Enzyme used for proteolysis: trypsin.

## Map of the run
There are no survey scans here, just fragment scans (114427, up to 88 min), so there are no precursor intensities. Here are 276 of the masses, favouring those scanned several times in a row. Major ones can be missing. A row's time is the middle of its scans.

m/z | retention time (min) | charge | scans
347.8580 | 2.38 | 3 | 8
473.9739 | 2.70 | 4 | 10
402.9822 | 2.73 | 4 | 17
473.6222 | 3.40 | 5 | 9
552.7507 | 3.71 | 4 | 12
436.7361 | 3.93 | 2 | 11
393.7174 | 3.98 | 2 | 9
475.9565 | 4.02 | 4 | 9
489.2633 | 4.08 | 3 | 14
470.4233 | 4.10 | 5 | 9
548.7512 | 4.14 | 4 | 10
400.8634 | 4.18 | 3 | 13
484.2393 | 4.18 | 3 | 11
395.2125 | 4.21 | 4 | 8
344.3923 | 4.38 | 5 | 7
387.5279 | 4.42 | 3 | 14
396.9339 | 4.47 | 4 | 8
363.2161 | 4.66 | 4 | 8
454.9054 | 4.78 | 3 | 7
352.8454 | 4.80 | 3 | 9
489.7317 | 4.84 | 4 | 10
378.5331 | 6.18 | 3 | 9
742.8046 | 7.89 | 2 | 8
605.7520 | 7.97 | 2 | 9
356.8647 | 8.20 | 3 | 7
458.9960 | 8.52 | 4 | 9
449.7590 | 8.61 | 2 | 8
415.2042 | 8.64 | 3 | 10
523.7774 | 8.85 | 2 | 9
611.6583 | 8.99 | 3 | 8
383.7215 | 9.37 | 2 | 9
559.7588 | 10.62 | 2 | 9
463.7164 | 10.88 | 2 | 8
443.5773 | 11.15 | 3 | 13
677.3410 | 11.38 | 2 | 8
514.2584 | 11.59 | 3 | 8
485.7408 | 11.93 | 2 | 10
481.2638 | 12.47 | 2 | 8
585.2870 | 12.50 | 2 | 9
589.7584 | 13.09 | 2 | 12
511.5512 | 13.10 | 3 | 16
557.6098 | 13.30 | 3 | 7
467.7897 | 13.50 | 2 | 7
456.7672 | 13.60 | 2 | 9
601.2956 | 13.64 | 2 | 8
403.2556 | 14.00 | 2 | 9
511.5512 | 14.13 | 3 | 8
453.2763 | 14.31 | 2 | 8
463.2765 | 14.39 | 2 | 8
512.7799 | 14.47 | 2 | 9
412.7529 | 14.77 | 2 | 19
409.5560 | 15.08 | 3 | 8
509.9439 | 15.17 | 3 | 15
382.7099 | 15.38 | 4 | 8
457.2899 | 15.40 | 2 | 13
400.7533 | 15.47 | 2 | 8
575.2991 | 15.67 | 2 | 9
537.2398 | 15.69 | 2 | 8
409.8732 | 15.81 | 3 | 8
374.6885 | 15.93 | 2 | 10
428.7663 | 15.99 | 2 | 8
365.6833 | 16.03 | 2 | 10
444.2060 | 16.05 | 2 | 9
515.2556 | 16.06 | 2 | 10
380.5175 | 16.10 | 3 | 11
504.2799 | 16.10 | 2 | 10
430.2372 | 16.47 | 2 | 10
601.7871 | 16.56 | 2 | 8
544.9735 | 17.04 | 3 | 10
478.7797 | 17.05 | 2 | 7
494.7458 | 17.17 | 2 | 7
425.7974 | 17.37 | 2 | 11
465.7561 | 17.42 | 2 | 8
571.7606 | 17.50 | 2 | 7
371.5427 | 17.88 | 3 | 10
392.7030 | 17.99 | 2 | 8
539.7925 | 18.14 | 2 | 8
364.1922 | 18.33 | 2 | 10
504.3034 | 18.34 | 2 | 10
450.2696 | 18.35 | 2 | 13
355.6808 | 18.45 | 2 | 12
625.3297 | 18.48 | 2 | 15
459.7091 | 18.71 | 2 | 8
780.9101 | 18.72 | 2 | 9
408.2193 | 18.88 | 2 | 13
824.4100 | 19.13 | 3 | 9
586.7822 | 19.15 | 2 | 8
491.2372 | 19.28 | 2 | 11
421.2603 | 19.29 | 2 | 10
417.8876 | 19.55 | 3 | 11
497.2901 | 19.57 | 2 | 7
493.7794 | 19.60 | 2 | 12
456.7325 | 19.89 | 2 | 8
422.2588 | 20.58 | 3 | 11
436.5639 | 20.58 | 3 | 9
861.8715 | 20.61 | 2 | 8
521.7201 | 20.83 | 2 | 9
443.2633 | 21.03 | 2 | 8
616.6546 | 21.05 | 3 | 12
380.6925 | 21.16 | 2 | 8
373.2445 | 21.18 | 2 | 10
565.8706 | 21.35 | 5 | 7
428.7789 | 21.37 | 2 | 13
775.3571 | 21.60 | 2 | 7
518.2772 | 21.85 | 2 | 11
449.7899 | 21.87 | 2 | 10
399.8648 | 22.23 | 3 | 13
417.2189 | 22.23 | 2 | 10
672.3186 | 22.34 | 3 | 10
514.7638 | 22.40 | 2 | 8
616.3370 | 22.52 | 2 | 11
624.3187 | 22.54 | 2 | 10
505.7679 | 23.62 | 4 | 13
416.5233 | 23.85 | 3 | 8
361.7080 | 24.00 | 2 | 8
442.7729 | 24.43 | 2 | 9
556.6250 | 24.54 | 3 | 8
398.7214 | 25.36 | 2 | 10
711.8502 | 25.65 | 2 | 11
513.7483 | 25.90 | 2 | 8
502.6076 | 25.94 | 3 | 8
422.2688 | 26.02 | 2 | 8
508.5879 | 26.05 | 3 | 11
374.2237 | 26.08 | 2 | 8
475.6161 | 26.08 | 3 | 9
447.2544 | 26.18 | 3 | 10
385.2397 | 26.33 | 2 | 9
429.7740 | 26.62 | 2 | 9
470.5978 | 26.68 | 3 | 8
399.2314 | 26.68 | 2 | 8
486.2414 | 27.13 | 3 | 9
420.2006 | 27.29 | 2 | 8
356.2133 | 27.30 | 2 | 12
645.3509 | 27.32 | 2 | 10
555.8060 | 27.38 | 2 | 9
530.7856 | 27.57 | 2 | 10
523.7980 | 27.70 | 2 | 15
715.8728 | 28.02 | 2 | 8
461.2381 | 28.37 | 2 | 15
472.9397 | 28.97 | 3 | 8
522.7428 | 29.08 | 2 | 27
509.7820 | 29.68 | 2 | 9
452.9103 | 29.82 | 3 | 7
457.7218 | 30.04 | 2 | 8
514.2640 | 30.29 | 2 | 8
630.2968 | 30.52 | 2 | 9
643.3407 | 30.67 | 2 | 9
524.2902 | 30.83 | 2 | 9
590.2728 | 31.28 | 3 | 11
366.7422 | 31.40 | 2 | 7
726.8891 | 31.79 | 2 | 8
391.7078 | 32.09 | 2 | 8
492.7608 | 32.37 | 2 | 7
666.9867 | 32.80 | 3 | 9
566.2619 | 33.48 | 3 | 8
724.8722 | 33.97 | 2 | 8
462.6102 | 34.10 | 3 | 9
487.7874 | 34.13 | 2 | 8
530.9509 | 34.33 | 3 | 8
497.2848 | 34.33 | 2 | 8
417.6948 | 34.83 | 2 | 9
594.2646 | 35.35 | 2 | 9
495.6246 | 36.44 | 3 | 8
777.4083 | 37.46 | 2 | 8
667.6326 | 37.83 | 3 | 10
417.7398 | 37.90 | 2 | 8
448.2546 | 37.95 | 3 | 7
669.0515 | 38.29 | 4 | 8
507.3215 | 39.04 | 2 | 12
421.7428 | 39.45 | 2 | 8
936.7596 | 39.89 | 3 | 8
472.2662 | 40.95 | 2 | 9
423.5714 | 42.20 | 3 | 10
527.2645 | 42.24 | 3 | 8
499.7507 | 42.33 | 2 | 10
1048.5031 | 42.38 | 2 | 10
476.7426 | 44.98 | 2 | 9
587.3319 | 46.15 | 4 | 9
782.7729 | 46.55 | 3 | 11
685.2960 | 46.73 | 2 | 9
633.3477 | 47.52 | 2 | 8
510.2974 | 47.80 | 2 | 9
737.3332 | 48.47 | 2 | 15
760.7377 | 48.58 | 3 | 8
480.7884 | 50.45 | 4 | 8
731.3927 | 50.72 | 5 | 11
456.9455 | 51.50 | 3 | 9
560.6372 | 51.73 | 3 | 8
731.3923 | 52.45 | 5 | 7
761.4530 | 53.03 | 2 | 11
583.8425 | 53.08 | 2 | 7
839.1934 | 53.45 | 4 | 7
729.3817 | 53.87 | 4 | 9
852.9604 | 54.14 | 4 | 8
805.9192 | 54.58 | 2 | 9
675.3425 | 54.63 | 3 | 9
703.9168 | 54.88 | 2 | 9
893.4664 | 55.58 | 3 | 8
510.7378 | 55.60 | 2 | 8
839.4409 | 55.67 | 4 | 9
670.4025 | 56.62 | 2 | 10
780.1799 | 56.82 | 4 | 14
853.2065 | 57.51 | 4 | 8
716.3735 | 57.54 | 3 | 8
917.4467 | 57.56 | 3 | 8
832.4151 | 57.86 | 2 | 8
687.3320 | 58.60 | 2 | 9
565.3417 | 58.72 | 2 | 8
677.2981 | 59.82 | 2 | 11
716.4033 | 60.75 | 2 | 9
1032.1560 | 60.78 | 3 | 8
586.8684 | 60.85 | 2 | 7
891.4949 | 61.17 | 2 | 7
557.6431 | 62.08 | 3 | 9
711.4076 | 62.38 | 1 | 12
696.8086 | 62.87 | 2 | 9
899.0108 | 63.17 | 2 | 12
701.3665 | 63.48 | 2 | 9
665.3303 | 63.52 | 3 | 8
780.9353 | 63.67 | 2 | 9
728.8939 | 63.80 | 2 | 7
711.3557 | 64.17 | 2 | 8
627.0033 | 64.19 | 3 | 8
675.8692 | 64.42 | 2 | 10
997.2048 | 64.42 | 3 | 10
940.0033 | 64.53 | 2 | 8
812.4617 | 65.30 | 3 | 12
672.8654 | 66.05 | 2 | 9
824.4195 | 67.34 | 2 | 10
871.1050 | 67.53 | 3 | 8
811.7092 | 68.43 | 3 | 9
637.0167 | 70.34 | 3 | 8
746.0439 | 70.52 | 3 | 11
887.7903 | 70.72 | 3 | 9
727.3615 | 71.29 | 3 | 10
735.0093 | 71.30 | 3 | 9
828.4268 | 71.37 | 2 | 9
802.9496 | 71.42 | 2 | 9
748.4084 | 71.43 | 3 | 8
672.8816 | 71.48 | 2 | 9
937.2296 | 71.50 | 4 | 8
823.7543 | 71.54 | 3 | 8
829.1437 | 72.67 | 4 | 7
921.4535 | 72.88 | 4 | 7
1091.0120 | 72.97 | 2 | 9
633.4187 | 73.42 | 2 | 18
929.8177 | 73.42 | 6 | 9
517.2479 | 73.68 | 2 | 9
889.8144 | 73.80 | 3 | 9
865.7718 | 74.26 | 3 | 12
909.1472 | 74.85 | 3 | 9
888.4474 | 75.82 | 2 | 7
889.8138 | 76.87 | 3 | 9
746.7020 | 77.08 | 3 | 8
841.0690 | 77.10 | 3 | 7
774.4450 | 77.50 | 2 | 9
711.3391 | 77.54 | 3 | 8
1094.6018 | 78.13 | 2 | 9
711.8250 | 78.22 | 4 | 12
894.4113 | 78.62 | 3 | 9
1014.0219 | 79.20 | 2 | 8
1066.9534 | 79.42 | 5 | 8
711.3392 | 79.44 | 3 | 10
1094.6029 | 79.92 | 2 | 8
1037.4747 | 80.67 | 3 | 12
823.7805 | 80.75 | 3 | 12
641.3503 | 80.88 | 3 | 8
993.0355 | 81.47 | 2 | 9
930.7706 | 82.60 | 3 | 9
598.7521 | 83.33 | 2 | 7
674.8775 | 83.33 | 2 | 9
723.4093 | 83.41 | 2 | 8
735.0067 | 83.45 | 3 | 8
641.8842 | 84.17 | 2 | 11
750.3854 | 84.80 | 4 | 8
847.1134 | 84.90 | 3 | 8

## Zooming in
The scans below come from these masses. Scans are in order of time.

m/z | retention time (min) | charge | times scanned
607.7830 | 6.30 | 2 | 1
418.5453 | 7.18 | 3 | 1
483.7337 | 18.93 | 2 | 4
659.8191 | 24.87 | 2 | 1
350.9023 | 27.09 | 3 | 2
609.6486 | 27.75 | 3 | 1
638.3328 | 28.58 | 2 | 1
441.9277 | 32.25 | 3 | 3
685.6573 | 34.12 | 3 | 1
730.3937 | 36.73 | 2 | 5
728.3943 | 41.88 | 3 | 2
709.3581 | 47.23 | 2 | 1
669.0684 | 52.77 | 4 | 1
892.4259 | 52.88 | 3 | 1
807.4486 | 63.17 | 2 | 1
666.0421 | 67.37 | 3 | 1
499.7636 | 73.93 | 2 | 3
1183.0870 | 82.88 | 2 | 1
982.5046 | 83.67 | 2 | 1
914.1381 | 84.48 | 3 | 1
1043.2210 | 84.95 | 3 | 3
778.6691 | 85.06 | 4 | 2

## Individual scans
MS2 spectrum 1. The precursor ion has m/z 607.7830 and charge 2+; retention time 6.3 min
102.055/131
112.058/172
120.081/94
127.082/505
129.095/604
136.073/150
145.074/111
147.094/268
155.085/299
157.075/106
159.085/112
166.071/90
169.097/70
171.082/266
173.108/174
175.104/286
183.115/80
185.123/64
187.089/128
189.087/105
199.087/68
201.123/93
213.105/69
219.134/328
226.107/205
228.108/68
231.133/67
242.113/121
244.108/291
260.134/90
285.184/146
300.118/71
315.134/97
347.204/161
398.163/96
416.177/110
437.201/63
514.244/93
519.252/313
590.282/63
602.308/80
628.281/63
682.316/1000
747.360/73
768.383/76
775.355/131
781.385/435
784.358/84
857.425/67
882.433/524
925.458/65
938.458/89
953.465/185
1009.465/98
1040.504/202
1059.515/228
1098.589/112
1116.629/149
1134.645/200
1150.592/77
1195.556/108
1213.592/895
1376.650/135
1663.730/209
Possible sequences:
#1 SSSATVYGDATR | 99%
Assignments: y6 682.316 | y8 882.433 | y7 781.385 | y5 519.252 | y10 1040.504 | y9 953.465 | y3 347.204 | imm Y 136.073 | b5-H2O 416.177 | b4-H2O 315.134

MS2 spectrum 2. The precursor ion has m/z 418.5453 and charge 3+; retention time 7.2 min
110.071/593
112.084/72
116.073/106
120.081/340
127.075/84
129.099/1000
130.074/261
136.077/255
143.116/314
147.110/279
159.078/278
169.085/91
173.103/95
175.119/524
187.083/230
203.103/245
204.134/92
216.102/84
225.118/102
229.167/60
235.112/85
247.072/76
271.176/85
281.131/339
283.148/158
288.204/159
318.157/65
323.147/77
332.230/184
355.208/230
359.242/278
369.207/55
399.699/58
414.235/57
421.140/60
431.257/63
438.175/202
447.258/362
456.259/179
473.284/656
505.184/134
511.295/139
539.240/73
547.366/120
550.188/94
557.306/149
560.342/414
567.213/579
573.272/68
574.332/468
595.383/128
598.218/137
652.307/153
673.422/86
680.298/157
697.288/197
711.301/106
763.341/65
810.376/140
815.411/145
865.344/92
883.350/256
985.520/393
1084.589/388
Possible sequences:
#1 ANHDEITNAIR | 99%
Assignments: y4 473.284 | imm H 110.071 | b5 567.213 | y1 175.119 | y5 574.332 | y3 359.242 | b4 438.175 | y4-NH3 456.259 | y2 288.204 | b6 680.298 | a6 652.307 | y5-NH3 557.306 | b5-NH3 550.188 | y2-NH3 271.176 | b3 323.147 | b7-H2O 763.341

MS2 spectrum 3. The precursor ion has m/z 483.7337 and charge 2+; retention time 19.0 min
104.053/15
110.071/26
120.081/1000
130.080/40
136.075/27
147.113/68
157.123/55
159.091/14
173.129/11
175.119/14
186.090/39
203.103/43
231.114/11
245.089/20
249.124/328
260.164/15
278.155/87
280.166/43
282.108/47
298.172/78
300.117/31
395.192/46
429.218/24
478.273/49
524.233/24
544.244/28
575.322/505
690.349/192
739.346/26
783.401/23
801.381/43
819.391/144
Possible sequences:
#1 FEDPSLMK | 95%
Assignments: imm F 120.081 | y5 575.322 | a2 249.124 | y6 690.349 | y7 819.391 | y2 278.155 | y1 147.113 | y4 478.273 | internal DPS-H2O 282.108 | y7-H2O 801.381 | internal DPS 300.117 | internal PSLM 429.218 | imm M 104.053

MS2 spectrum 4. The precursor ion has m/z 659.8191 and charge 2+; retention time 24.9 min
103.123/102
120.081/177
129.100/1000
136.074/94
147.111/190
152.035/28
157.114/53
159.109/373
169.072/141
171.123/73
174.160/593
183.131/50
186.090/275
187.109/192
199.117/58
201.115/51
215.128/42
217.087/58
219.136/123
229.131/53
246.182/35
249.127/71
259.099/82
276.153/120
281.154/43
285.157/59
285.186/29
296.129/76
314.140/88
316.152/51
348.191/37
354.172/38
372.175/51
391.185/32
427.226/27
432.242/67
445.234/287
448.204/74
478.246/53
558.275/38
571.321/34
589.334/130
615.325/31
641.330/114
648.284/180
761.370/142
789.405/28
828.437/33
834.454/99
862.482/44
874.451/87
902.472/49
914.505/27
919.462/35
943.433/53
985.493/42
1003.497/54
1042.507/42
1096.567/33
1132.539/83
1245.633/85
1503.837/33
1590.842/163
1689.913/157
Possible sequences:
#1 SVEELIAEGN[+0.9840]EK | 98%
Assignments: b2 187.109 | y1 147.111 | y6 648.284 | y7 761.370 | y2 276.153 | y8 874.451 | y10 1132.539 | y4 448.204 | y9 1003.497 | y7-H2O²⁺ 372.175 | b3 316.152 | y9-H2O 985.493 | b5 558.275 | y3 391.185

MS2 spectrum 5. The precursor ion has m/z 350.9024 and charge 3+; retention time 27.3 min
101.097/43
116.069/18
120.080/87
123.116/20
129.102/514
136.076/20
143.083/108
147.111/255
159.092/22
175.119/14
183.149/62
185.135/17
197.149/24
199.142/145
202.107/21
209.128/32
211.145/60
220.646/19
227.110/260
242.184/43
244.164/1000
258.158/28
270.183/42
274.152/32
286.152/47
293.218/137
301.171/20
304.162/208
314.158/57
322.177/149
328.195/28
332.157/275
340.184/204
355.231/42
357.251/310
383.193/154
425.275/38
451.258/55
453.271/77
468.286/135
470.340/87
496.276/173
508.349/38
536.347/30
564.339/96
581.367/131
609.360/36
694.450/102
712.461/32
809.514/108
Possible sequences:
#1 LKPELILPK | 99%
Assignments: y2 244.164 | y1-H2O 129.102 | y3 357.251 | y1 147.111 | b4 468.286 | b5 581.367 | y7 809.514 | b6 694.450 | b5-NH3 564.339 | y4 470.340 | internal PELI 453.271 | internal LP-CO 183.149 | internal LP 211.145 | b4-NH3 451.258 | b2 242.184 | y6 712.461

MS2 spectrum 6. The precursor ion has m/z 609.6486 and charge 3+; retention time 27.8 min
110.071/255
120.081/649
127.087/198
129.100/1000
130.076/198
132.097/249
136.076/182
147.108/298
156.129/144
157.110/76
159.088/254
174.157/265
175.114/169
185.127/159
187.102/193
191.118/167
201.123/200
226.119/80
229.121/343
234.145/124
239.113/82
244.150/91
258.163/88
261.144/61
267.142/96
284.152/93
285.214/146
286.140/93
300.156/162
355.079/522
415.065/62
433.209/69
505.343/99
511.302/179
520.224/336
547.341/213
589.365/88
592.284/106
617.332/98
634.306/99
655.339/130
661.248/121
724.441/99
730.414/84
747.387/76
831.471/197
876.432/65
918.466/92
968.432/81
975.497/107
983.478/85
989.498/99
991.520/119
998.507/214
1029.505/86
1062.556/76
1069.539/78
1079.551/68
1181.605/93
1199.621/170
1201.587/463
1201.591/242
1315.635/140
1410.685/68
Possible sequences:
#1 LDAVLNPDAHEYAAISK | 90%
Assignments: y11 1201.587 | b2 229.121 | imm H 110.071 | a2 201.123 | imm Y 136.076 | b3 300.156 | y12 1315.635 | y2 234.145 | y11-H2O²⁺ 592.284 | y9 989.498 | internal DAV 286.140 | y8 918.466 | b10-NH3 1029.505 | y13-H2O 1410.685

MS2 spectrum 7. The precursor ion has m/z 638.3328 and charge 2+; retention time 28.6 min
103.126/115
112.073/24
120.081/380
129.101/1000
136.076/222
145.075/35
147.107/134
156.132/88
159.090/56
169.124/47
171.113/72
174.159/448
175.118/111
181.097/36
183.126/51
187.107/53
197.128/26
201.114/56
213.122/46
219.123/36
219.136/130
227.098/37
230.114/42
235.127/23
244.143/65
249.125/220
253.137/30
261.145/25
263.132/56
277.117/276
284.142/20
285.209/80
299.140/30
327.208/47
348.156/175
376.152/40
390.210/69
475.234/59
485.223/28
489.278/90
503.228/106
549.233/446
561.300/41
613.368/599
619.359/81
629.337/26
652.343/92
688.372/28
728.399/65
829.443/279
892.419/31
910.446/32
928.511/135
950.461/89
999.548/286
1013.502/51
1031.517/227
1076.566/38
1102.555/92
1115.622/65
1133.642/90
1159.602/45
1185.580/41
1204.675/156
Possible sequences:
#1 FEAVTDPEVIR | 99%
Assignments: y5 613.368 | imm F 120.081 | y9 999.548 | y7 829.443 | b2 277.117 | a2 249.125 | b3 348.156 | y8 928.511 | y1 175.118 | y6 728.399

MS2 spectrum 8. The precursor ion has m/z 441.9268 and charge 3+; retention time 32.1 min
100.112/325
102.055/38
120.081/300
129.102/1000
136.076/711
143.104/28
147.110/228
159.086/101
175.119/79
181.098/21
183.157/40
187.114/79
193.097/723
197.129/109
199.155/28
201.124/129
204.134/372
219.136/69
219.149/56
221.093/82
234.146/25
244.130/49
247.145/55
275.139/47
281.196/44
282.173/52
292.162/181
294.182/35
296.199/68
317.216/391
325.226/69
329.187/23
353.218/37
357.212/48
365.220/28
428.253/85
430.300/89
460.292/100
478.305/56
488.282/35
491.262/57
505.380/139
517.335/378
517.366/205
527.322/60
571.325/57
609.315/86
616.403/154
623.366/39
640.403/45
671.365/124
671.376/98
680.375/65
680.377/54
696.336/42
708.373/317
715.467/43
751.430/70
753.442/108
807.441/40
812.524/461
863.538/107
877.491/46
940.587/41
Possible sequences:
#1 GYYKPVVSILGK | 99%
Assignments: y1-H2O 129.102 | a2 193.097 | imm Y 136.076 | y8 812.524 | y3 317.216 | y5 517.335 | y2 204.134 | b6 708.373 | y1 147.110 | y6 616.403 | internal SI 201.124 | internal PV 197.129 | y4 430.300 | b2 221.093 | internal KPV 325.226 | internal PVV 296.199 | a6 680.377 | y7 715.467 | b7 807.441

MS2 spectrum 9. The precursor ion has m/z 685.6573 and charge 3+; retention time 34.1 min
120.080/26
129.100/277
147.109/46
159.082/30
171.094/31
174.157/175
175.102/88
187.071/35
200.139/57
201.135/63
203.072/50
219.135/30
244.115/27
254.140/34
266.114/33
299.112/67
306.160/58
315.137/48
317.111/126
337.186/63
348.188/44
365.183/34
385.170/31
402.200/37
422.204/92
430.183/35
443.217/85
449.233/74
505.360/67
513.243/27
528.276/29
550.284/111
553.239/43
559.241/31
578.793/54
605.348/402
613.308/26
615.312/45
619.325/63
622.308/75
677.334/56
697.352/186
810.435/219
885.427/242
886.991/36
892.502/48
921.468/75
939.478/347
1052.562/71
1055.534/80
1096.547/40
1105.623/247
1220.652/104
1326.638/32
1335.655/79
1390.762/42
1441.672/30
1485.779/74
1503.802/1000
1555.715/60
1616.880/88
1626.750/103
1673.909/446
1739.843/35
Possible sequences:
#1 ADQLANDTESSLKEFEEK at M+1 | 90%
Assignments: y14 1626.750 | y13 1555.715 | y9 1096.547 | y15 1739.843 | b2 187.071 | y11 1326.638 | y12 1441.672 | imm F 120.080 | y10²⁺ 613.308

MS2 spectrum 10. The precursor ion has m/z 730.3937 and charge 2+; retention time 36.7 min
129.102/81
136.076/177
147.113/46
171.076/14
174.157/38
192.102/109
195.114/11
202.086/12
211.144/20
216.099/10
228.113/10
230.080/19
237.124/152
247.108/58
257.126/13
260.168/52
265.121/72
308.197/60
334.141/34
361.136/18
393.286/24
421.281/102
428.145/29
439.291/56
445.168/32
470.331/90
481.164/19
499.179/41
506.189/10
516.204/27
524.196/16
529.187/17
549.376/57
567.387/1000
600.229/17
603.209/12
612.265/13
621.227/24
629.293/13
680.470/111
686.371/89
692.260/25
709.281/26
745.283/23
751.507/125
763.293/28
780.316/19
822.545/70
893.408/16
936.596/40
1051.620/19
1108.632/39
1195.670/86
Possible sequences:
#1 YTSGDNAAIPPLIK | 99%
Assignments: y5 567.387 | imm Y 136.076 | a2 237.124 | y7 751.507 | y6 680.470 | internal IPPL 421.281 | y4 470.331 | y12 1195.670 | y1-H2O 129.102 | b2 265.121 | y8 822.545 | internal IPP 308.197 | b2-H2O 247.108 | y1 147.113 | y9 936.596 | y11 1108.632 | b3-H2O 334.141 | b8-NH3 763.293 | b7 709.281 | b7-NH3 692.260 | internal IP 211.144 | internal DN 230.080 | y10 1051.620 | b8 780.316 | internal TSGD 361.136 | b9 893.408 | b5 524.196 | internal NAA 257.126 | internal PP 195.114 | b5-H2O 506.189

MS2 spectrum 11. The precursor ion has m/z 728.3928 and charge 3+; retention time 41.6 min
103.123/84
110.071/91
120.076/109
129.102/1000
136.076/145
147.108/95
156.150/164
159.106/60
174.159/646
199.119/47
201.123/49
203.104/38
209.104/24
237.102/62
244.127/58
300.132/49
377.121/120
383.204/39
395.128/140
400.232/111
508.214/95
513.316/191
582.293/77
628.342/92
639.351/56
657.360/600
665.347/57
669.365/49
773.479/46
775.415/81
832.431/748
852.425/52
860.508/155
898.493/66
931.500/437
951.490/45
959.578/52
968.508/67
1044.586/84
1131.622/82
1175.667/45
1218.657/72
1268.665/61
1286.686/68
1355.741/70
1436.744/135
Possible sequences: none found

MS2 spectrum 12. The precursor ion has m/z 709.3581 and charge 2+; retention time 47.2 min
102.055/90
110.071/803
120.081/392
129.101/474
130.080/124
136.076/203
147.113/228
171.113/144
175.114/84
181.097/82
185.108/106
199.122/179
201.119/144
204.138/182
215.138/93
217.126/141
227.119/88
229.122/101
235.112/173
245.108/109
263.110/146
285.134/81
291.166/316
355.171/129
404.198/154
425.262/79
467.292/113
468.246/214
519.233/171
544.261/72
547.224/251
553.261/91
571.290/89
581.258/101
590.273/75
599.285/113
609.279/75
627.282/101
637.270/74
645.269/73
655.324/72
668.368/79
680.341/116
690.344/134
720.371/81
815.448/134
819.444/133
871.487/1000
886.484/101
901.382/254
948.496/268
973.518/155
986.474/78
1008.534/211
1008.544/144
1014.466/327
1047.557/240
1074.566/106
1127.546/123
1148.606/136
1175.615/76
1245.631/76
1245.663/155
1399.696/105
Possible sequences:
#1 DFFHPEQLISGK | 99%
Assignments: y8 871.487 | imm H 110.071 | y1-H2O 129.101 | imm F 120.081 | b8 1014.466 | y3 291.166 | b7 901.382 | b4 547.224 | y1 147.113 | internal PEQL 468.246 | a4 519.233 | y9 1008.544 | b9 1127.546 | b10-NH3²⁺ 599.285 | imm E 102.055 | internal FH 285.134 | a8 986.474

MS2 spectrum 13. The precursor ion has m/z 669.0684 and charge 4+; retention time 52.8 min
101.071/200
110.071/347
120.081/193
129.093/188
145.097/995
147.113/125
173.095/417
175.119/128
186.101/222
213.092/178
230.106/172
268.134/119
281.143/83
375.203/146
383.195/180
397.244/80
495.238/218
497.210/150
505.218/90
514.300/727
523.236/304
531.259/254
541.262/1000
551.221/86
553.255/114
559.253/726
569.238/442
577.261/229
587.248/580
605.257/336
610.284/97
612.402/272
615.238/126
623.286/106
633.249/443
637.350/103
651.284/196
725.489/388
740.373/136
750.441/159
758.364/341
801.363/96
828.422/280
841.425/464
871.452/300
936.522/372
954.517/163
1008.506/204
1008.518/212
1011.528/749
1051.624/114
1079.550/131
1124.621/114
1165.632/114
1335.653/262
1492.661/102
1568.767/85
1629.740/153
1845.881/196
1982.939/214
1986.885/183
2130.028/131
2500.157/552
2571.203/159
Possible sequences:
#1 TAGGNAAFHNYINDFAHIEDPLER at M+1 | 95%
Assignments: a2 145.097 | y4 514.300 | y22 2500.157 | b2 173.095 | imm H 110.071 | y6 758.364 | y7 871.452 | y16 1982.939 | y8 1008.506 | y15 1845.881 | imm F 120.081 | y23 2571.203 | y9 1079.550 | y17 2130.028 | y1 175.119 | y13 1568.767

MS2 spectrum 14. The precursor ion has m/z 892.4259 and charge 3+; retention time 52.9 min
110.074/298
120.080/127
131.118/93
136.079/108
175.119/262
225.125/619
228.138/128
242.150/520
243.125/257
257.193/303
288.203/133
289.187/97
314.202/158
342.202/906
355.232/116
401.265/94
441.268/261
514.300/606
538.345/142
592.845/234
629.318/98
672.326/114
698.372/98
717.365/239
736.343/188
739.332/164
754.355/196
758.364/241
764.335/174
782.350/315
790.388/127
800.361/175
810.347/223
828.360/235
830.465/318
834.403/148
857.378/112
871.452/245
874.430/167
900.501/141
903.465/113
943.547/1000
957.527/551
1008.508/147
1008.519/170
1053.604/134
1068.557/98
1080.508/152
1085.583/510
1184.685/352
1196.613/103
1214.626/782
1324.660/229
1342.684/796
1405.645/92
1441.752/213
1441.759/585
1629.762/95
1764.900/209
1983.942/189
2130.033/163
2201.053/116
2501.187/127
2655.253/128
Possible sequences:
#1 TAGGNAAFHNYINDFAHIEDPLER at M+3 | 80%
#2 TAGGN[+0.9840]AAFHNYINDFAHIEDPLER at M+2 | 5%
#3 anything else | 15%
Either deamidation, or the instrument picked a heavier isotope.
Assignments for the first candidate: y4 514.300 | imm H 110.074 | y1 175.119 | y7 871.452 | y6 758.364 | b9-NH3 810.347 | y17 2130.033 | y8 1008.508 | imm F 120.080 | y18 2201.053 | imm Y 136.079 | y5 629.318

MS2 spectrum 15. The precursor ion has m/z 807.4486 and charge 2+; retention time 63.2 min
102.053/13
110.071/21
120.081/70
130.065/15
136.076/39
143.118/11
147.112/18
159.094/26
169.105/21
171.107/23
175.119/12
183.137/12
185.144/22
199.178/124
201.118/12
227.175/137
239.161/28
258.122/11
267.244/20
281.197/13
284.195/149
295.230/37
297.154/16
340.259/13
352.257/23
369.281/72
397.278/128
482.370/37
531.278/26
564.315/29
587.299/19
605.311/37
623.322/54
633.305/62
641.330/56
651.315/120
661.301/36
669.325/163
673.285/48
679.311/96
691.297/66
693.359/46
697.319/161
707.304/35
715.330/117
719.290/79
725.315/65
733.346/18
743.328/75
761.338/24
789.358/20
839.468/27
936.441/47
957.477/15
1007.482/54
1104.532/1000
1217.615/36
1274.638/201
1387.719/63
Possible sequences:
#1 LLIGLPAQDELRFE | 99%
Assignments: y9 1104.532 | y11 1274.638 | internal LIG 284.195 | b2 227.175 | b4 397.278 | a2 199.178 | imm F 120.081 | y12 1387.719 | y8 1007.482 | y7 936.441 | y5 693.359 | y10 1217.615 | y4 564.315 | internal PAQ 297.154 | b3 340.259

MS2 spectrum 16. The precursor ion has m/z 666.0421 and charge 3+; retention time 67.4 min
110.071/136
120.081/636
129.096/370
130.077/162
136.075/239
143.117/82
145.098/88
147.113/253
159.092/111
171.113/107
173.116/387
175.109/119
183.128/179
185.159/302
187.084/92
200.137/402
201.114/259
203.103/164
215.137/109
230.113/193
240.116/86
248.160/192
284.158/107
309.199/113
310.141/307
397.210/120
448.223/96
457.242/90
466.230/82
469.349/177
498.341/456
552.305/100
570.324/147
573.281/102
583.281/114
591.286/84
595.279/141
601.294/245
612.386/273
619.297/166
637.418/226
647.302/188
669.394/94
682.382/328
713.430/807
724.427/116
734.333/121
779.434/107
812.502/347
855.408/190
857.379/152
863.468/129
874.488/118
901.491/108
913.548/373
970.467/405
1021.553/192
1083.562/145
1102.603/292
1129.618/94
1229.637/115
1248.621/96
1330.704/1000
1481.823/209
Possible sequences:
#1 TAGVQIVADDLTVTNPLRI | 99%
Assignments: y6 713.430 | y4 498.341 | y8 913.548 | y7 812.502 | y5 612.386 | b3 230.113 | b6 570.324 | b11 1083.562 | b6-H2O 552.305 | b7 669.394 | b5 457.242 | a2 145.098

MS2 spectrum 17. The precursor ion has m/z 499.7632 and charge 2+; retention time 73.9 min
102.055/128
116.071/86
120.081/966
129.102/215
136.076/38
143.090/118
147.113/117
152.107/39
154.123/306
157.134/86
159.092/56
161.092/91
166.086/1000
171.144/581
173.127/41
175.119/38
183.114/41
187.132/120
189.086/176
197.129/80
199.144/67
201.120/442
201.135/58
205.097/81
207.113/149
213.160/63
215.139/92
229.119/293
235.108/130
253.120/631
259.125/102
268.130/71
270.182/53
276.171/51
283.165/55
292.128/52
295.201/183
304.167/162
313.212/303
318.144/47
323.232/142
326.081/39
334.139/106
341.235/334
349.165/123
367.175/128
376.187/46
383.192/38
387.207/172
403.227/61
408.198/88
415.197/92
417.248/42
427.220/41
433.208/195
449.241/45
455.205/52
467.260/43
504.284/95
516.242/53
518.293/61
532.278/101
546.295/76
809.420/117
Possible sequences:
#1 VEFGVLTSF | 99%
Assignments: y1 166.086 | imm F 120.081 | y2 253.120 | a2 201.120 | b2 229.119 | b4 433.208 | internal TS 189.086 | internal FGV 304.167 | y2-H2O 235.108 | imm E 102.055 | internal EFG 334.139 | b5 532.278 | a5 504.284 | b4-H2O 415.197 | internal LT 215.139 | internal TS-CO 161.092 | internal FG 205.097 | internal LT-H2O 197.129 | internal VL 213.160 | internal GVL 270.182 | b3 376.187 | y4-H2O 449.241 | internal FGVL 417.248

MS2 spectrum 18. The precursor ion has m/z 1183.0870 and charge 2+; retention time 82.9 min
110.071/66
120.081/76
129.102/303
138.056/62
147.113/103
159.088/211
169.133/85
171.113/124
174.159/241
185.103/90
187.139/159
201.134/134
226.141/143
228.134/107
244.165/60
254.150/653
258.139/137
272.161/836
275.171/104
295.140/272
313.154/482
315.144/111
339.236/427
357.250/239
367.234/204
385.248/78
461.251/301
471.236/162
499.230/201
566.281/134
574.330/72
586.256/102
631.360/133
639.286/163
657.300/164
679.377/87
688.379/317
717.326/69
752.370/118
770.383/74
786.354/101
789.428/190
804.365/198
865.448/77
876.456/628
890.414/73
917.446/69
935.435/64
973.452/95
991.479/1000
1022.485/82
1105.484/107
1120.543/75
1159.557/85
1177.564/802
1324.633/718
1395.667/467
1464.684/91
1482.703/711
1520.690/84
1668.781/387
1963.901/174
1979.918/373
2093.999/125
Possible sequences:
#1 LGTIPSQWSAFWDSTGGLWQK | 99%
Assignments: y9 991.479 | b3 272.161 | y10 1177.564 | y11 1324.633 | y13 1482.703 | b3-H2O 254.150 | y8 876.456 | y12 1395.667 | y14 1668.781 | y6 688.379 | y1-H2O 129.102 | y3 461.251 | a4 357.250 | b4-H2O 367.234 | internal PSQW 499.230 | y7 789.428 | y17-NH3 1963.901 | internal PSQWSA 657.300 | y5 631.360 | y18 2093.999 | b2 171.113 | internal QW 315.144 | internal GGL 228.134 | y2 275.171 | y1 147.113 | y13-H2O 1464.684 | b7-H2O 679.377 | y10-H2O 1159.557 | b4 385.248 | imm F 120.081 | y15-NH3²⁺ 890.414 | y4 574.330 | a3 244.165

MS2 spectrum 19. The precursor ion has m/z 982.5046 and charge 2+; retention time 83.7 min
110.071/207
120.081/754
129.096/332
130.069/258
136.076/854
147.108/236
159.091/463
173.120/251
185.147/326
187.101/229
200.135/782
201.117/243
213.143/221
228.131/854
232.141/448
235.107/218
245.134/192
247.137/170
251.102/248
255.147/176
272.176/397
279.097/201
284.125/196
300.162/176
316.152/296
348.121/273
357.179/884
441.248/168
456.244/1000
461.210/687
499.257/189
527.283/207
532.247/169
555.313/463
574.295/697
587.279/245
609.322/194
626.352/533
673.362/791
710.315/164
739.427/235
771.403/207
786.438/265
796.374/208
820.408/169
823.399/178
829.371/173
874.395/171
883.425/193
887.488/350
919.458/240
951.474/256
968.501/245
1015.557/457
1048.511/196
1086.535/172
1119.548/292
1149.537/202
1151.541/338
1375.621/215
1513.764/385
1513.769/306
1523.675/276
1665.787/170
Possible sequences:
#1 NIEVVAINDPFITVDYAA | 90%
Assignments: b4 456.244 | b3 357.179 | b2 228.131 | imm Y 136.076 | imm F 120.081 | b6 626.352 | b5 555.313 | internal TVD 316.152 | b9-NH3 951.474 | b9 968.501 | b7 739.427 | b10-NH3 1048.511 | b6-NH3 609.322

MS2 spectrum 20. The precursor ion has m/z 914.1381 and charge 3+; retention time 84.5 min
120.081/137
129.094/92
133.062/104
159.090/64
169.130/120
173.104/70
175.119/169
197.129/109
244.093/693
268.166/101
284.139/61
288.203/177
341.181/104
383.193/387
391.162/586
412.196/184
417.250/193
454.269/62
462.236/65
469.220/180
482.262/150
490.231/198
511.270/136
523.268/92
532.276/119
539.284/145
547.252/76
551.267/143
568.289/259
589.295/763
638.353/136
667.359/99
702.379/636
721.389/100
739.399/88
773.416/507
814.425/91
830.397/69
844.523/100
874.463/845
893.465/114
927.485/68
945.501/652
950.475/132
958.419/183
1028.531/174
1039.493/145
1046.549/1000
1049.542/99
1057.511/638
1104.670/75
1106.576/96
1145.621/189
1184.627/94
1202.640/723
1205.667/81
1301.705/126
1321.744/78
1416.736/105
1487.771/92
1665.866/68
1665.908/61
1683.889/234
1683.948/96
Possible sequences:
#1 DQFVGPWQVPVADVGVTATALGDEIR | 99%
Assignments: y10 1046.549 | y8 874.463 | y5 589.295 | y12 1202.640 | b2 244.093 | y9 945.501 | b9 1057.511 | y6 702.379 | b3 391.162 | y7 773.416 | internal PVAD 383.193 | y17 1683.889 | b4 490.231 | y3 417.250 | y11 1145.621 | internal PWQ 412.196 | internal GPWQ 469.220 | y2 288.203 | y10-H2O 1028.531 | y1 175.119 | internal PVADV 482.262 | internal PVADVG 539.284 | b9-H2O 1039.493 | imm F 120.081 | internal PWQV 511.270 | y13 1301.705 | y4 532.276 | internal VP 197.129 | y14 1416.736 | internal PVA 268.166 | y12-H2O 1184.627 | y15 1487.771 | b5 547.252 | y9-H2O 927.485 | a4 462.236 | imm W 159.090 | internal PW 284.139

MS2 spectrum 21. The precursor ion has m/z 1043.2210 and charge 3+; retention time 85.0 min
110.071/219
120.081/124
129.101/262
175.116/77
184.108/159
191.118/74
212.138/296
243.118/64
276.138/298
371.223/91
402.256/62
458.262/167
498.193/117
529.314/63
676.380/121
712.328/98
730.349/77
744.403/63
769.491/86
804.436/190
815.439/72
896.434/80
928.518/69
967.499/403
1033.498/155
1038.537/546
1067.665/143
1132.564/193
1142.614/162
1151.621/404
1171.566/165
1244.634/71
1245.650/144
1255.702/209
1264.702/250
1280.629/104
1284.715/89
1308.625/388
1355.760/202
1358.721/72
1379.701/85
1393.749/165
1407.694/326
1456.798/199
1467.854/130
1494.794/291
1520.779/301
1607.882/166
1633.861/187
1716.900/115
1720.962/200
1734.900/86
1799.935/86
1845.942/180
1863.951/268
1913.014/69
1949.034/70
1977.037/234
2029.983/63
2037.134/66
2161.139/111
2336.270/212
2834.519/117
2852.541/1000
Possible sequences:
#1 M[+15.9949]KPEVEQELAHVLLTELLAYQFASPVR | 98%
Assignments: y25 2852.541 | y9 1038.537 | y10 1151.621 | y8 967.499 | b11 1308.625 | b12 1407.694 | b13 1520.779 | b2 276.138 | b2-CH4SO 212.138 | y13 1494.794 | b16 1863.951 | y11 1264.702 | b17 1977.037 | imm H 110.071 | y15 1720.962 | y7 804.436 | b14 1633.861 | b16-H2O 1845.942 | y14 1607.882 | y12 1393.749 | b10 1171.566 | imm F 120.081 | y6 676.380 | y25-H2O 2834.519 | b15-H2O 1716.900 | b19 2161.139 | a11 1280.629 | b6-H2O 712.328 | b15 1734.900 | a12 1379.701 | b6 730.349 | b11-CH4SO 1244.634 | a17 1949.034 | y5 529.314

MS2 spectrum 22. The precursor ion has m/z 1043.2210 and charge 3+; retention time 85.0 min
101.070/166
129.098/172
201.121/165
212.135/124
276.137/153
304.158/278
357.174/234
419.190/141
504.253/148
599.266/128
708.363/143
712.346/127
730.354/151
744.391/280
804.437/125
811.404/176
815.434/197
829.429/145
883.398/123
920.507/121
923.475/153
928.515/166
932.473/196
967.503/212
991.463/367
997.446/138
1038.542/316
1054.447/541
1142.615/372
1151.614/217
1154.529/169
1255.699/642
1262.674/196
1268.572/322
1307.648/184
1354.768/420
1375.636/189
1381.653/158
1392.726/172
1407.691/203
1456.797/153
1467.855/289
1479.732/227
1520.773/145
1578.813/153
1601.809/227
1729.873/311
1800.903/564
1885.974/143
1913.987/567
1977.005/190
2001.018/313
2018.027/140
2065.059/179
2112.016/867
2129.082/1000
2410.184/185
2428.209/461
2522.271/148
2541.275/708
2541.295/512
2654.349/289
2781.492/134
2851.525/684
The same precursor as scan 21 and at about the same time. Recurring here: scan 21's b6, b12, b13, b17, y7, y8, y9 and y10.
Possible sequences:
#1 M[+15.9949]KPEVEQELAHVLLTELLAYQFASPVR | 90%
Assignments: y9 1038.542 | y10 1151.614 | y8 967.503 | b12 1407.691 | b16²⁺ 932.473 | b17 1977.005 | b10-NH3 1154.529 | imm Q 101.070 | b16-H2O²⁺ 923.475 | b2 276.137 | b6 730.354 | b13 1520.773 | b6-H2O 712.346 | y7 804.437

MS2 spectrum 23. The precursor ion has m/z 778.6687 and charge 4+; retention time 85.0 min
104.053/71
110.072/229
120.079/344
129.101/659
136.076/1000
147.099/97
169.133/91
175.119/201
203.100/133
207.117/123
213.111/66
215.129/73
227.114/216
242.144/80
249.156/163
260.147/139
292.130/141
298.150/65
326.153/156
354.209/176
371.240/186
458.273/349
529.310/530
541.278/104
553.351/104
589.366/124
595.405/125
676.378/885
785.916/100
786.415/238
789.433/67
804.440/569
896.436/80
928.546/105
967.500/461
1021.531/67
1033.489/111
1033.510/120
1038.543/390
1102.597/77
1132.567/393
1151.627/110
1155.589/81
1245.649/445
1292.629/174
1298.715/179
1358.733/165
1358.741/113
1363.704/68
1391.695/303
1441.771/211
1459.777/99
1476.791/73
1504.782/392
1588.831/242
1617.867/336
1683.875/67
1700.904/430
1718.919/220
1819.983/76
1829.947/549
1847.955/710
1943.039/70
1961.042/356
Relative to scan 21, this peptide measures about 16.00 Da lighter. The peaks in common include scan 21's y5, y6, y7, y8, y9 and y10. Moved by the same mass: scan 21's b11 to 1292.629, b12 to 1391.695, b13 to 1504.782, b14 to 1617.867, b15 to 1718.919.
Possible sequences:
#1 MKPEVEQELAHVLLTELLAYQFASPVR | 99%
Assignments: imm Y 136.076 | y6 676.378 | b16 1847.955 | y7 804.440 | b16-H2O 1829.947 | y5 529.310 | y8 967.500 | b15-H2O 1700.904 | b13 1504.782 | y9 1038.543 | b17 1961.042 | y4 458.273 | imm F 120.079 | b14 1617.867 | b12 1391.695 | imm H 110.072 | b15 1718.919 | y1 175.119 | y3 371.240 | b11 1292.629 | internal YQ 292.130 | y10 1151.627 | y13-H2O 1476.791 | imm M 104.053 | b17-H2O 1943.039 | a12 1363.704

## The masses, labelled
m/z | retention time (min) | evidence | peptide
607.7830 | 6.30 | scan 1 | SSSATVYGDATR
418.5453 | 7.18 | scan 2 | ANHDEITNAIR
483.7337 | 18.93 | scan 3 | FEDPSLMK
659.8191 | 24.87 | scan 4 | SVEELIAEGN[+0.9840]EK
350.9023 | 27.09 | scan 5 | LKPELILPK
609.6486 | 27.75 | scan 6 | LDAVLNPDAHEYAAISK
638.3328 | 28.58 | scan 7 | FEAVTDPEVIR
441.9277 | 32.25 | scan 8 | GYYKPVVSILGK
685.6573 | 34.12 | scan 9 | ADQLANDTESSLKEFEEK at M+1
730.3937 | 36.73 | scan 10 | YTSGDNAAIPPLIK
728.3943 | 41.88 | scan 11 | not assigned
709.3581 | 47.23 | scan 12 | DFFHPEQLISGK
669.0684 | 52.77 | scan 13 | TAGGNAAFHNYINDFAHIEDPLER at M+1
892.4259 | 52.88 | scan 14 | TAGGNAAFHNYINDFAHIEDPLER at M+3 (uncertain)
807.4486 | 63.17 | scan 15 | LLIGLPAQDELRFE
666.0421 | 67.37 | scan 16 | TAGVQIVADDLTVTNPLRI
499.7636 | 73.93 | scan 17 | VEFGVLTSF
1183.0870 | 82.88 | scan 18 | LGTIPSQWSAFWDSTGGLWQK
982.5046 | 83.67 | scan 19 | NIEVVAINDPFITVDYAA
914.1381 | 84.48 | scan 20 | DQFVGPWQVPVADVGVTATALGDEIR
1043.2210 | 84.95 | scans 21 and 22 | M[+15.9949]KPEVEQELAHVLLTELLAYQFASPVR
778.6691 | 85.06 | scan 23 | MKPEVEQELAHVLLTELLAYQFASPVR